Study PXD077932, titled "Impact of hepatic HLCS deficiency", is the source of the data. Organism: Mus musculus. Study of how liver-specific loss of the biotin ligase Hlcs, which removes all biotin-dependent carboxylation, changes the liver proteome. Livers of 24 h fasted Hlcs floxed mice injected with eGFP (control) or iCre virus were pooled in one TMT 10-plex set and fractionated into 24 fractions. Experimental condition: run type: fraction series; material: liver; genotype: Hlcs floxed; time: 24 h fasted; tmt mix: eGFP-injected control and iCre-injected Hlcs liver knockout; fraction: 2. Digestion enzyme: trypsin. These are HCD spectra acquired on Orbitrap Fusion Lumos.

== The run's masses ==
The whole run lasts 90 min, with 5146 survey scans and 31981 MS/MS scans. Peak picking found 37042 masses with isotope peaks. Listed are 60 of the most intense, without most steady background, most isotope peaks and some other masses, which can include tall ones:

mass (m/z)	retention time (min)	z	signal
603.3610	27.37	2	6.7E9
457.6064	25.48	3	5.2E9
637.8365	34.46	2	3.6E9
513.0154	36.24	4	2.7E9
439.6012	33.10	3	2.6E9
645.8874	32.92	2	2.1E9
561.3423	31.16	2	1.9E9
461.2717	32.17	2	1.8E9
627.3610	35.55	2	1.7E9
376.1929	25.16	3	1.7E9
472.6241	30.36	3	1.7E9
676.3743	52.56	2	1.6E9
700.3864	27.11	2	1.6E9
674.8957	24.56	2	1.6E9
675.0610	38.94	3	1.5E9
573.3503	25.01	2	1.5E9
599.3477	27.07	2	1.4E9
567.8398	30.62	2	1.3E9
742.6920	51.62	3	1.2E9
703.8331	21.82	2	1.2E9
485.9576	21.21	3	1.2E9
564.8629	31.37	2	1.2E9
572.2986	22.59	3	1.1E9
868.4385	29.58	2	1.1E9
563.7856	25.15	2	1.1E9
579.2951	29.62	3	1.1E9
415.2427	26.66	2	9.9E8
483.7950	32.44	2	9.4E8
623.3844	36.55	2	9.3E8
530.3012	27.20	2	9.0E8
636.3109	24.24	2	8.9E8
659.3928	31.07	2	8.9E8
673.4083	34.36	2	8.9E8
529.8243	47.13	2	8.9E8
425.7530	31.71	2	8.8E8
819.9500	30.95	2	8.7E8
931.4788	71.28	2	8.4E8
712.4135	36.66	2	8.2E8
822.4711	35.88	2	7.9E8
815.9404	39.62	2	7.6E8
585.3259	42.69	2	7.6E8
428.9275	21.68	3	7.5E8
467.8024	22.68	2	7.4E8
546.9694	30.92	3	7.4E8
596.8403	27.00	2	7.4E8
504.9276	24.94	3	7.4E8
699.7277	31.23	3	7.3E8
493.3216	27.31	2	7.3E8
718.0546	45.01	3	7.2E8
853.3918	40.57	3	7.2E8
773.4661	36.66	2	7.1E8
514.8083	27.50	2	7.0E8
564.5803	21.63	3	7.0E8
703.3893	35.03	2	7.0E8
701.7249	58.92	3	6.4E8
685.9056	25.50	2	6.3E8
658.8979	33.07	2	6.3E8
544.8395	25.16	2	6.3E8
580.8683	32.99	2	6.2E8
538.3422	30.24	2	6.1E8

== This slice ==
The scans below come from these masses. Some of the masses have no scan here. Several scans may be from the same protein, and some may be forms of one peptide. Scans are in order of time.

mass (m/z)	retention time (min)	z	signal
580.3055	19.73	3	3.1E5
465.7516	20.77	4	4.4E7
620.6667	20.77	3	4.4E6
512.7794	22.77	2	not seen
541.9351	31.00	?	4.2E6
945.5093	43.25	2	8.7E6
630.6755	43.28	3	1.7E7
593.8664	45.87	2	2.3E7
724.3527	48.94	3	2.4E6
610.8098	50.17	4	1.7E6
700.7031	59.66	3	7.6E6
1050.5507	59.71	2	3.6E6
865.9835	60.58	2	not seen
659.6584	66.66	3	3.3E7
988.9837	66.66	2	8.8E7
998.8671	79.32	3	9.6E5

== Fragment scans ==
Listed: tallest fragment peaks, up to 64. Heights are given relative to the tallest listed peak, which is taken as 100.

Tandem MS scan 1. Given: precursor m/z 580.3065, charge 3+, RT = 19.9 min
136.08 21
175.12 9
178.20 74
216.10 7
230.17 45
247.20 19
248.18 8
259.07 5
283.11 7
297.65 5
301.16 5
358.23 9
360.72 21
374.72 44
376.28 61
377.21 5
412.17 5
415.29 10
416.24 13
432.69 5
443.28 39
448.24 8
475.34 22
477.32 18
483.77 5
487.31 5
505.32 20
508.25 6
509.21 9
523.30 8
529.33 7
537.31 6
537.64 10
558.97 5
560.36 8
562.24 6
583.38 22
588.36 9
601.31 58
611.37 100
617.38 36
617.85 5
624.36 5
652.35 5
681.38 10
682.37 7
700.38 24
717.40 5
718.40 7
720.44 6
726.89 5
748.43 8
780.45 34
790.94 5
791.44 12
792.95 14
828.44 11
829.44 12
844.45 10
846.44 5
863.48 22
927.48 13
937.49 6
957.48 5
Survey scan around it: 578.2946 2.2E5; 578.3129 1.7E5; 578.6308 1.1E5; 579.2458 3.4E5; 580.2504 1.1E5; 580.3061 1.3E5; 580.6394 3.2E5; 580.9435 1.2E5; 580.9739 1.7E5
Fragment matches: 376.28: y1+, 477.32: y2+, 624.36: y3+, 681.38: y4+, 844.45: y5+, 443.28: b3+, 611.37: b5+, 748.43: b6+, 374.72: b6++, 448.24: b7++, 560.36: y3-CH4SO+, 617.38: y4-CH4SO+, 780.45: y5-CH4SO+, 927.48: y6-CH4SO+, 415.29: a3+, 583.38: a5+, 720.44: a6+, 558.97: p-CH4SO+++, 136.08: imm(Y), 230.17: intact tag
Best candidate: [+229.1629]-GGVPAHM[+15.9949]YGM[+15.9949]TK[+229.1629] [firm]
From: Protein ecdysoneless homolog (Ecd, Q9CS74)

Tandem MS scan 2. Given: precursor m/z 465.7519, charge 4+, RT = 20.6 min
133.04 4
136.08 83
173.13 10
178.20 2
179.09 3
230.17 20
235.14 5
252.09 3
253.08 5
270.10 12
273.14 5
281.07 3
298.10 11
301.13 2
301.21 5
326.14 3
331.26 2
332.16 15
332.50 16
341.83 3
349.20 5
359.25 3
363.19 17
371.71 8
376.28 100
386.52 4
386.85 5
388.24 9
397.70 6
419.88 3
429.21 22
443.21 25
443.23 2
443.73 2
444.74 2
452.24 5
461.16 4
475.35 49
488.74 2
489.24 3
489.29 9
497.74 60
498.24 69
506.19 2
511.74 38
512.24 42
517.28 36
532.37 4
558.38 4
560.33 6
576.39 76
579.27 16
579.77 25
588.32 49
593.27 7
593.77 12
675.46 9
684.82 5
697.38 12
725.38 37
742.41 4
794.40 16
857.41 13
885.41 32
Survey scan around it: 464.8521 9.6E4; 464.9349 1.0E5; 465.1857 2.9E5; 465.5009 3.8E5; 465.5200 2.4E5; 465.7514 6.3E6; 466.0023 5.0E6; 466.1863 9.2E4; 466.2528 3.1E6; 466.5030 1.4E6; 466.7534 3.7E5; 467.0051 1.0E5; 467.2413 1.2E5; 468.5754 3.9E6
Fragment matches: 376.28: y1+, 475.35: y2+, 576.39: y3+, 675.46: y4+, 301.21: b1+, 388.24: b2+, 517.28: b3+, 588.32: b4+, 725.38: b5+, 363.19: b5++, 885.41: b6+, 443.21: b6++, 511.74: b7++, 593.27: b8++, 359.25: y1-NH3+, 558.38: y3-H2O+, 489.29: a3+, 560.33: a4+, 697.38: a5+, 857.41: a6+, 270.10: HC[+57.0215]-CO internal, 273.14: HY-CO internal, 298.10: HC[+57.0215] internal, 301.13: HY internal, 461.16: C[+57.0215]HY internal, 506.19: AHC[+57.0215]H internal, 133.04: imm(C(cam)), 136.08: imm(Y), 230.17: intact tag, 512.24: b7++ isotope
Best candidate: [+229.1629]-ASEAHC[+57.0215]HYVTVK[+229.1629] [firm]
From: Peroxisomal acyl-coenzyme A oxidase 1 (Acox1, Q9R0H0)

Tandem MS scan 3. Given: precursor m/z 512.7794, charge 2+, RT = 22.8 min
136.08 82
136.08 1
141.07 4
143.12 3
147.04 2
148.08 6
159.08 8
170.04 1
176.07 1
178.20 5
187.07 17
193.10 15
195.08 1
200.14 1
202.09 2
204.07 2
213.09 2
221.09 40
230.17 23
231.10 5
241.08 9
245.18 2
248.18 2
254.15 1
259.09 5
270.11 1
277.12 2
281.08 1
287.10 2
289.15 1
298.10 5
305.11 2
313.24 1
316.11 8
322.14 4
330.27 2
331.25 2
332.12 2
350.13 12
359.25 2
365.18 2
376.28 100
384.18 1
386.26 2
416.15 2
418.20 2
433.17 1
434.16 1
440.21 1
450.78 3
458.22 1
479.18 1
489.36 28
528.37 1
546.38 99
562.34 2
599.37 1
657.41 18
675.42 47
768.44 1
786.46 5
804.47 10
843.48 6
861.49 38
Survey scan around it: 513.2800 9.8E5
Fragment matches: 376.28: y1+, 489.36: y2+, 546.38: y3+, 675.42: y4+, 804.47: y5+, 861.49: y6+, 221.09: b2+, 350.13: b3+, 479.18: b4+, 359.25: y1-NH3+, 528.37: y3-H2O+, 657.41: y4-H2O+, 786.46: y5-H2O+, 843.48: y6-H2O+, 332.12: b3-H2O+, 193.10: a2+, 322.14: a3+, 159.08: GE-CO internal, 187.07: GE internal, 231.10: EE-CO internal, 241.08: EE-H2O internal, 259.09: EE internal, 298.10: GEE-H2O internal, 316.11: GEE internal, 136.08: imm(Y), 230.17: intact tag
Best candidate: YGEEGLK[+229.1629] [firm]
From: DnaJ homolog subfamily B member 11 (Dnajb11, Q99KV1) (or a close relative)

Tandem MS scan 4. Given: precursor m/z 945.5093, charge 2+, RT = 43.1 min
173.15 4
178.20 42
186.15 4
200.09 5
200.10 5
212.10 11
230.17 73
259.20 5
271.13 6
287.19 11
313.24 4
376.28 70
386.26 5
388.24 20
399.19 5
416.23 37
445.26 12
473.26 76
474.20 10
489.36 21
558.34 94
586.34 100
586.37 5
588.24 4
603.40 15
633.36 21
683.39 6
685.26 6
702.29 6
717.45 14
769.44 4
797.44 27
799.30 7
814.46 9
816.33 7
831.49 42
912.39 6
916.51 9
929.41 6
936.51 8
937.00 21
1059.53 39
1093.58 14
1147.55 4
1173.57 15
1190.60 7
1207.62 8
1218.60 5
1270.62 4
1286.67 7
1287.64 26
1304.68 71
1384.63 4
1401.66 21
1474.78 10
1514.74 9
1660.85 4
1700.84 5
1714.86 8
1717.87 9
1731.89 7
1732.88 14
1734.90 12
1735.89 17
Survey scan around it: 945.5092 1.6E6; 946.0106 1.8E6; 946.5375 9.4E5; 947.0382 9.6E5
Fragment matches: 376.28: y1+, 489.36: y2+, 603.40: y3+, 717.45: y4+, 831.49: y5+, 1093.58: y7+, 1207.62: y8+, 1304.68: y9+, 1474.78: y11+, 287.19: b1+, 416.23: b2+, 473.26: b3+, 586.34: b4+, 683.39: b5+, 797.44: b6+, 1059.53: b8+, 1173.57: b9+, 1401.66: b11+, 1514.74: b12+, 586.37: y3-NH3+, 814.46: y5-NH3+, 1190.60: y8-NH3+, 1286.67: y9-H2O+, 1287.64: y9-NH3+, 1384.63: b11-NH3+, 259.20: a1+, 388.24: a2+, 445.26: a3+, 558.34: a4+, 769.44: a6+, 936.51: p-H2O++, 937.00: p-NH3++, 212.10: PN internal, 474.20: PNFD internal, 588.24: PNFDN internal, 702.29: PNFDNN internal, 230.17: intact tag
Best candidate: [+229.1629]-GEGLPNFDNNNIK[+229.1629] [firm]
From: DnaJ homolog subfamily B member 11 (Dnajb11, Q99KV1)

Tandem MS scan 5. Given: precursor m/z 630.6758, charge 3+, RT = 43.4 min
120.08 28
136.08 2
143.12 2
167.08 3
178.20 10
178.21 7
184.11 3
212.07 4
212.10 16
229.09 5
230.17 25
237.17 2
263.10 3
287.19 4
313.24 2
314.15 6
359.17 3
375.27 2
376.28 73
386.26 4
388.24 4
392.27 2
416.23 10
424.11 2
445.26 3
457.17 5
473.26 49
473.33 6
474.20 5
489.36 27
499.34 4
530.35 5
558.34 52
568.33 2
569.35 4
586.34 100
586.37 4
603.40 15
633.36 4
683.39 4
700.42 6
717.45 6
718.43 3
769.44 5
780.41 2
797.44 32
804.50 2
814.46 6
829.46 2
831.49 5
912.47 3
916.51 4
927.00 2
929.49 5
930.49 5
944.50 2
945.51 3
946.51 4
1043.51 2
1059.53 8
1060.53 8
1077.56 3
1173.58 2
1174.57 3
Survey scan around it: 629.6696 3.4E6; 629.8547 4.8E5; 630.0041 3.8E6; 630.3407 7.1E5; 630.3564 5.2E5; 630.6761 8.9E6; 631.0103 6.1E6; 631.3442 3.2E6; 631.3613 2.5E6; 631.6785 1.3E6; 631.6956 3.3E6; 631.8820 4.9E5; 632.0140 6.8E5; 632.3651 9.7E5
The same neutral mass as scan 4, in a different charge state and at about the same time. The peaks in common include scan 4's b6+, b8+, b9+, y1+, y2+, y3+, y4+ and y5+.
Fragment matches: 376.28: y1+, 489.36: y2+, 603.40: y3+, 717.45: y4+, 831.49: y5+, 946.51: y6+, 287.19: b1+, 416.23: b2+, 473.26: b3+, 586.34: b4+, 683.39: b5+, 797.44: b6+, 944.50: b7+, 1059.53: b8+, 1173.58: b9+, 586.37: y3-NH3+, 700.42: y4-NH3+, 814.46: y5-NH3+, 929.49: y6-NH3+, 568.33: b4-H2O+, 780.41: b6-NH3+, 388.24: a2+, 445.26: a3+, 558.34: a4+, 769.44: a6+, 916.51: a7+, 945.51: p++, 184.11: PN-CO internal, 212.10: PN internal, 229.09: NN internal, 263.10: FD internal, 359.17: PNF internal, 474.20: PNFD internal, 120.08: imm(F), 230.17: intact tag, 930.49: y6-NH3+ isotope, 1060.53: b8+ isotope, 1174.57: b9+ isotope
Best candidate: [+229.1629]-GEGLPNFDNNNIK[+229.1629] [firm]
From: DnaJ homolog subfamily B member 11 (Dnajb11, Q99KV1)

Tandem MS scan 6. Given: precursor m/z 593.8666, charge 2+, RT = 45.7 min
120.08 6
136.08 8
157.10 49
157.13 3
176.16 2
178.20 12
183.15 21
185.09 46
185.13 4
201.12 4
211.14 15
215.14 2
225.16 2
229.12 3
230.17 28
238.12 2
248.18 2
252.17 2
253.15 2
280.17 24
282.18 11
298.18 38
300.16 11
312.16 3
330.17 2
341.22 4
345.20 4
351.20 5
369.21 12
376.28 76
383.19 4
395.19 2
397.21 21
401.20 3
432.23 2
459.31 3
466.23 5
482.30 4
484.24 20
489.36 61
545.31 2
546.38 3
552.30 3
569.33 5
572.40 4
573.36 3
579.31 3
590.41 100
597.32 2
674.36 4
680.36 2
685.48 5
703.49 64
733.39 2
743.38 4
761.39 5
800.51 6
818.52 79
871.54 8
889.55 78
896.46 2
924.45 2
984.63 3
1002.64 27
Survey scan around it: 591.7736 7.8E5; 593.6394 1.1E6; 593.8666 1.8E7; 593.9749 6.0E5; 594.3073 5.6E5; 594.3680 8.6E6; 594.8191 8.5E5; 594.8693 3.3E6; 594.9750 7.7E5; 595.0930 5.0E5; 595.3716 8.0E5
Fragment matches: 376.28: y1+, 489.36: y2+, 590.41: y3+, 703.49: y4+, 818.52: y5+, 889.55: y6+, 1002.64: y7+, 185.09: b2+, 298.18: b3+, 369.21: b4+, 484.24: b5+, 597.32: b6+, 572.40: y3-H2O+, 685.48: y4-H2O+, 800.51: y5-H2O+, 871.54: y6-H2O+, 984.63: y7-H2O+, 280.17: b3-H2O+, 351.20: b4-H2O+, 466.23: b5-H2O+, 579.31: b6-H2O+, 680.36: b7-H2O+, 157.10: a2+, 341.22: a4+, 569.33: a6+, 157.13: LA-CO internal, 183.15: PL-CO internal, 185.13: LA internal, 201.12: DL-CO internal, 211.14: PL internal, 215.14: LT internal, 229.12: DL internal, 282.18: PLA internal, 300.16: LAD internal, 312.16: DLT-H2O internal, 330.17: DLT internal, 397.21: PLAD internal, 401.20: ADLT internal, 230.17: intact tag
Best candidate: SPLADLTLK[+229.1629] [firm]
From: FGGY carbohydrate kinase domain-containing protein (Fggy, A2AJL3)

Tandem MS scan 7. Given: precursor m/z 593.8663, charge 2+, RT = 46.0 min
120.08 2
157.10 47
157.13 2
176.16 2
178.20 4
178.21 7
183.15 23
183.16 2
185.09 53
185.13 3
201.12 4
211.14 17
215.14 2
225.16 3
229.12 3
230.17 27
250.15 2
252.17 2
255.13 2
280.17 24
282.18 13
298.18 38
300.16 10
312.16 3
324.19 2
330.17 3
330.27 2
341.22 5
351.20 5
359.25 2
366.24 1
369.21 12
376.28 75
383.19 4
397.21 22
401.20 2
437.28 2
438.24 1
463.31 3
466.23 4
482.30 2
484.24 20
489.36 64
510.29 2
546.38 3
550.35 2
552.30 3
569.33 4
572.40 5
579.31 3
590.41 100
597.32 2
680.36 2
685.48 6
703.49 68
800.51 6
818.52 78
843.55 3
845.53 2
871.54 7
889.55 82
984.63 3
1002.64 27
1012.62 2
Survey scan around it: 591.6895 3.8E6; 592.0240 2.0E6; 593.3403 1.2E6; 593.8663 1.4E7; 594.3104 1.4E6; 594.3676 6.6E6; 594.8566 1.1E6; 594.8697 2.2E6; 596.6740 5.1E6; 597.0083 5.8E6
The same precursor as scan 6 and at about the same time. Recurring here: that scan's b6+, y1+, y2+, y3+, y4+, y5+, y6+ and y7+.
Fragment matches: 376.28: y1+, 489.36: y2+, 590.41: y3+, 703.49: y4+, 818.52: y5+, 889.55: y6+, 1002.64: y7+, 550.35: y8++, 185.09: b2+, 298.18: b3+, 369.21: b4+, 484.24: b5+, 597.32: b6+, 359.25: y1-NH3+, 572.40: y3-H2O+, 685.48: y4-H2O+, 800.51: y5-H2O+, 871.54: y6-H2O+, 984.63: y7-H2O+, 280.17: b3-H2O+, 351.20: b4-H2O+, 466.23: b5-H2O+, 579.31: b6-H2O+, 680.36: b7-H2O+, 157.10: a2+, 341.22: a4+, 569.33: a6+, 157.13: LA-CO internal, 183.15: PL-CO internal, 185.13: LA internal, 201.12: DL-CO internal, 211.14: PL internal, 215.14: LT internal, 229.12: DL internal, 282.18: PLA internal, 300.16: LAD internal, 312.16: DLT-H2O internal, 330.17: DLT internal, 397.21: PLAD internal, 401.20: ADLT internal, 510.29: PLADL internal, 230.17: intact tag
Best candidate: SPLADLTLK[+229.1629] [firm]
From: FGGY carbohydrate kinase domain-containing protein (Fggy, A2AJL3)

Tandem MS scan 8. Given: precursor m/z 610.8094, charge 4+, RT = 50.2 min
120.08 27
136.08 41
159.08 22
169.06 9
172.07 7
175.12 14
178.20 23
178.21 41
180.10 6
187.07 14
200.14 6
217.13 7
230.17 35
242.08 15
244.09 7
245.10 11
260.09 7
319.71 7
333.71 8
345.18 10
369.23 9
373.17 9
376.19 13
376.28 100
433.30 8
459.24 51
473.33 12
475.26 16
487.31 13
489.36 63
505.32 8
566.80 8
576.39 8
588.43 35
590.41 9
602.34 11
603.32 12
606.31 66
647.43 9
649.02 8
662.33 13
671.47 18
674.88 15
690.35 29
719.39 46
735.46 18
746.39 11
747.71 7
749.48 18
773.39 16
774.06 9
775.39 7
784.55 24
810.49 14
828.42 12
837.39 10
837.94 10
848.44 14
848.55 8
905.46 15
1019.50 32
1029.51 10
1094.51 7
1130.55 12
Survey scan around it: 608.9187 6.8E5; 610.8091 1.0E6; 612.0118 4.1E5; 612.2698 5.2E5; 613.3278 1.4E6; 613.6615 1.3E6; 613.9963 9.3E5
Fragment matches: 175.12: y1+, 376.19: y3+, 475.26: y4+, 603.32: y5+, 690.35: y6+, 837.39: y7+, 459.24: b3+, 606.31: b4+, 719.39: b5+, 848.44: b6+, 905.46: b7+, 1019.50: b8+, 773.39: y7-CH4SO+, 1029.51: y10-CH4SO+, 1130.55: y11-CH4SO+, 120.08: imm(F), 230.17: intact tag
Best candidate: [+229.1629]-GGDFLEGNIITGAQM[+15.9949]SQVNSR with an M+1 precursor [firm]
From: Peroxisomal acyl-coenzyme A oxidase 1 (Acox1, Q9R0H0)

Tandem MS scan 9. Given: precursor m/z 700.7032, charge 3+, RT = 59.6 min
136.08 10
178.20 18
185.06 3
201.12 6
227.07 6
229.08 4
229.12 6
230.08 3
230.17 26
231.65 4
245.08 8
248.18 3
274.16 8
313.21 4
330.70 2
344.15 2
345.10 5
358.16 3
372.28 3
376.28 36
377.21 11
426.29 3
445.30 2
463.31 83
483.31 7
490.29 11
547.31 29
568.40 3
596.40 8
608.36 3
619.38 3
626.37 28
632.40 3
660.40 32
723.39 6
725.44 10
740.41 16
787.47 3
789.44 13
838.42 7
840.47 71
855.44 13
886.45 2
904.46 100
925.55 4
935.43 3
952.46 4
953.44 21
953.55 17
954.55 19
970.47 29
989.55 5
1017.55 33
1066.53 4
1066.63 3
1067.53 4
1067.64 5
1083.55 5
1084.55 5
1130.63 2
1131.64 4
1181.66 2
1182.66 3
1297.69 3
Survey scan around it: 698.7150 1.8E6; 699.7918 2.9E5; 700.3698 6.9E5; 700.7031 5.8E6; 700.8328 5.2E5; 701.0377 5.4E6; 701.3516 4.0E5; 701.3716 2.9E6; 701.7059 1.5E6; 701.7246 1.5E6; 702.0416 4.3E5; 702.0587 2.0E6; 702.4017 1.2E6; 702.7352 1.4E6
Fragment matches: 376.28: y1+, 463.31: y2+, 626.37: y3+, 740.41: y4+, 855.44: y5+, 970.47: y6+, 1083.55: y7+, 377.21: b1+, 490.29: b2+, 547.31: b3+, 660.40: b4+, 789.44: b5+, 904.46: b6+, 1017.55: b7+, 1130.63: b8+, 445.30: y2-H2O+, 608.36: y3-H2O+, 723.39: y4-NH3+, 838.42: y5-NH3+, 952.46: y6-H2O+, 953.44: y6-NH3+, 1066.53: y7-NH3+, 426.29: b2-CH4SO+, 483.31: b3-CH4SO+, 596.40: b4-CH4SO+, 725.44: b5-CH4SO+, 840.47: b6-CH4SO+, 886.45: b6-H2O+, 953.55: b7-CH4SO+, 1066.63: b8-CH4SO+, 1181.66: b9-CH4SO+, 632.40: a4+, 989.55: a7+, 201.12: DL-CO internal, 227.07: ED-H2O internal, 229.12: DL internal, 230.08: DN internal, 245.08: ED internal, 344.15: IDD internal, 345.10: DDN internal, 358.16: LED internal, 136.08: imm(Y), 230.17: intact tag, 954.55: b7-CH4SO+ isotope, 1067.53: y7-NH3+ isotope, 1084.55: y7+ isotope, 1182.66: b9-CH4SO+ isotope
Best candidate: [+229.1629]-M[+15.9949]IGLEDLIDDNYSK[+229.1629] [firm]
From: FGGY carbohydrate kinase domain-containing protein (Fggy, A2AJL3)

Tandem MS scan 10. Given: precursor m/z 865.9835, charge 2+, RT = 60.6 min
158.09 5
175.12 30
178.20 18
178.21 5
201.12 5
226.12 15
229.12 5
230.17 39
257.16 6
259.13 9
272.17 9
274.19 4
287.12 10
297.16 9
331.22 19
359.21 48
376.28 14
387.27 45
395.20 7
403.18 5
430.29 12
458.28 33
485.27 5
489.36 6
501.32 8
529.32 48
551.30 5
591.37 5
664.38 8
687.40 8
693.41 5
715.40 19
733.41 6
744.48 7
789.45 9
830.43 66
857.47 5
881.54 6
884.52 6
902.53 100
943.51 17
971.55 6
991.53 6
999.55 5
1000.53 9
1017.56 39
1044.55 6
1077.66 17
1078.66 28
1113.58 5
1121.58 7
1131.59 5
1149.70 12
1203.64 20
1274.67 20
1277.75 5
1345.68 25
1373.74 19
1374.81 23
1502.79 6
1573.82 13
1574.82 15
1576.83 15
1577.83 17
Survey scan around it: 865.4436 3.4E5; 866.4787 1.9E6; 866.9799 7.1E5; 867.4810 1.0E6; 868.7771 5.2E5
Fragment matches: 175.12: y1+, 274.19: y2+, 387.27: y3+, 789.45: y7+, 902.53: y8+, 359.21: b1+, 458.28: b2+, 529.32: b3+, 715.40: b4+, 158.09: y1-NH3+, 257.16: y2-NH3+, 485.27: y4-NH3+, 884.52: y8-H2O+, 999.55: y9-NH3+, 1113.58: b8-NH3+, 331.22: a1+, 430.29: a2+, 501.32: a3+, 687.40: a4+, 857.47: p-NH3++, 201.12: DL-CO internal, 229.12: DL internal, 403.18: TSVD internal, 230.17: intact tag
Best candidate: [+229.1629]-EVAWNLTSVDLVR [firm]
From: Peroxisomal acyl-coenzyme A oxidase 1 (Acox1, Q9R0H0)

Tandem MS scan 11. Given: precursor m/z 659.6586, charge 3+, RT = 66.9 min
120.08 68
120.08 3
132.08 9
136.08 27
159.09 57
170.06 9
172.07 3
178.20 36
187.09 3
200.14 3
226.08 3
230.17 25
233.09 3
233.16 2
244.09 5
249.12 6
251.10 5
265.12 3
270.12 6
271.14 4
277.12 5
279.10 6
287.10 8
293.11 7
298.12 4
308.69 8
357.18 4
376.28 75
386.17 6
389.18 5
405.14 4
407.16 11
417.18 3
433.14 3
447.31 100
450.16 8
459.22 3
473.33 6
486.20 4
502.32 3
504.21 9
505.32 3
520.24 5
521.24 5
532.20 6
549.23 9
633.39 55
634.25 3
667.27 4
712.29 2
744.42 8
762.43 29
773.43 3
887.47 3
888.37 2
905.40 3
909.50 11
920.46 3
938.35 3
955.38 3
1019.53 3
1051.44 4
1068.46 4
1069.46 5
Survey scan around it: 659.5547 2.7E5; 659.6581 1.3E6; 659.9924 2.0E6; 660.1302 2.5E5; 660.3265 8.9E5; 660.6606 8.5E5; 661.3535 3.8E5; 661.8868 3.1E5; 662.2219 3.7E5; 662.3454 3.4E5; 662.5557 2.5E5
Fragment matches: 376.28: y1+, 447.31: y2+, 633.39: y3+, 762.43: y4+, 909.50: y5+, 279.10: b2+, 450.16: b4+, 549.23: b5+, 712.29: b6+, 955.38: b8+, 1068.46: b9+, 308.69: y3-NH3++, 744.42: y4-H2O+, 433.14: b4-NH3+, 532.20: b5-NH3+, 938.35: b8-NH3+, 1051.44: b9-NH3+, 251.10: a2+, 521.24: a5+, 172.07: GN internal, 226.08: EN-H2O internal, 244.09: EN internal, 249.12: FE-CO internal, 265.12: YE-CO internal, 271.14: GNV internal, 277.12: FE internal, 287.10: DGN internal, 293.11: YE internal, 357.18: ENL internal, 386.17: DGNV internal, 407.16: YEN internal, 520.24: YENL internal, 120.08: imm(F), 136.08: imm(Y), 159.09: imm(W), 230.17: intact tag, 1069.46: b9+ isotope
Best candidate: YDGNVYENLFEWAK[+229.1629] [firm]
From: Peroxisomal acyl-coenzyme A oxidase 1 (Acox1, Q9R0H0)

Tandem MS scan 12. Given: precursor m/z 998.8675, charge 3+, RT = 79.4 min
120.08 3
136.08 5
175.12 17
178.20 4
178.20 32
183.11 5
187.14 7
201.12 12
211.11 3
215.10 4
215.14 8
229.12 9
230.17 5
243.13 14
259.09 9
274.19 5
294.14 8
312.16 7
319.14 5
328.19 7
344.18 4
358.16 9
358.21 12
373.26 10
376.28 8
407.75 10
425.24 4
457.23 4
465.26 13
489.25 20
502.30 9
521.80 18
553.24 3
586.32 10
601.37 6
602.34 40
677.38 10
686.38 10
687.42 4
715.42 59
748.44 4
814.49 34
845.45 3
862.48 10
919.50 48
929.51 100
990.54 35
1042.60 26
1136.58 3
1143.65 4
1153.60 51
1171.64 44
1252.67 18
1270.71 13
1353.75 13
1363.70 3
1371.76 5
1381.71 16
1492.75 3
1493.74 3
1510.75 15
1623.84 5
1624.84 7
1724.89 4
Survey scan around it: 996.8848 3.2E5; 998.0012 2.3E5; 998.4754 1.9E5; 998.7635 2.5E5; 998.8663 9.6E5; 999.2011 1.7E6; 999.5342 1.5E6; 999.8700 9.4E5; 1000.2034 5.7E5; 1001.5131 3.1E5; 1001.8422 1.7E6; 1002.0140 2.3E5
Fragment matches: 175.12: y1+, 274.19: y2+, 373.26: y3+, 502.30: y4+, 601.37: y5+, 748.44: y6+, 862.48: y7+, 919.50: y8+, 990.54: y9+, 1153.60: y10+, 1252.67: y11+, 1381.71: y12+, 1510.75: y13+, 1623.84: y14+, 1724.89: y15+, 489.25: b3+, 602.34: b4+, 715.42: b5+, 814.49: b6+, 929.51: b7+, 1042.60: b8+, 1171.64: b9+, 1270.71: b10+, 1371.76: b11+, 845.45: y7-NH3+, 1136.58: y10-NH3+, 1363.70: y12-H2O+, 1492.75: y13-H2O+, 1353.75: b11-H2O+, 687.42: a5+, 1143.65: a9+, 183.11: VT-H2O internal, 187.14: TL-CO internal, 201.12: VT internal, 215.10: VD internal, 215.14: TL internal, 229.12: DI internal, 243.13: LE internal, 259.09: EE internal, 319.14: GNF internal, 328.19: IVD internal, 344.18: TLE internal, 358.16: DLE internal, 457.23: VDLE internal, 120.08: imm(F), 136.08: imm(Y), 230.17: intact tag, 1493.74: y13-H2O+ isotope, 1624.84: y14+ isotope
Best candidate: [+229.1629]-GSDIIVDLEVTLEEVYAGNFVEVVR [firm]
From: DnaJ homolog subfamily B member 11 (Dnajb11, Q99KV1)

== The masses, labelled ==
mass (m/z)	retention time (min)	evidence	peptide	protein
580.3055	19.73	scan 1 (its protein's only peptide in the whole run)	[+229.1629]-GGVPAHM[+15.9949]YGM[+15.9949]TK[+229.1629]	Ecd (rests on one peptide)
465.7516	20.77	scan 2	[+229.1629]-ASEAHC[+57.0215]HYVTVK[+229.1629]	Acox1
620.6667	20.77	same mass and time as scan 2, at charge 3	[+229.1629]-ASEAHC[+57.0215]HYVTVK[+229.1629]	Acox1
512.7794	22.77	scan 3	YGEEGLK[+229.1629]	Dnajb11 (or a close relative)
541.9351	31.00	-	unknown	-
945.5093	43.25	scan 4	[+229.1629]-GEGLPNFDNNNIK[+229.1629]	Dnajb11
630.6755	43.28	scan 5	[+229.1629]-GEGLPNFDNNNIK[+229.1629]	Dnajb11
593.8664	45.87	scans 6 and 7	SPLADLTLK[+229.1629]	Fggy
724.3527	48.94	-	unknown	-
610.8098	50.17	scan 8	[+229.1629]-GGDFLEGNIITGAQM[+15.9949]SQVNSR with an M+1 precursor	Acox1
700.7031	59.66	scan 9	[+229.1629]-M[+15.9949]IGLEDLIDDNYSK[+229.1629]	Fggy
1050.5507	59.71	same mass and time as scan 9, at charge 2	[+229.1629]-M[+15.9949]IGLEDLIDDNYSK[+229.1629]	Fggy
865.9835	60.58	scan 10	[+229.1629]-EVAWNLTSVDLVR	Acox1
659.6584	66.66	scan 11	YDGNVYENLFEWAK[+229.1629]	Acox1
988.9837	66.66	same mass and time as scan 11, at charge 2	YDGNVYENLFEWAK[+229.1629]	Acox1
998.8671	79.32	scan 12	[+229.1629]-GSDIIVDLEVTLEEVYAGNFVEVVR	Dnajb11

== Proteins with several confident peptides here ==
- Scans 2, 8, 10 and 11: 4 peptides of Peroxisomal acyl-coenzyme A oxidase 1 (Acox1, Q9R0H0). These scans cover residues 513-537, 571-591 and 624-637 of its 661 residues.
- Scans 3, 4, 5 and 12: 3 peptides of DnaJ homolog subfamily B member 11 (Dnajb11, Q99KV1). These scans cover residues 89-95, 131-155 and 303-315 of its 358 residues. 1 of the peptides could also come from a close relative.
- Scans 6, 7 and 9: 2 peptides of FGGY carbohydrate kinase domain-containing protein (Fggy, A2AJL3). These scans cover residues 210-223 and 398-406 of its 552 residues.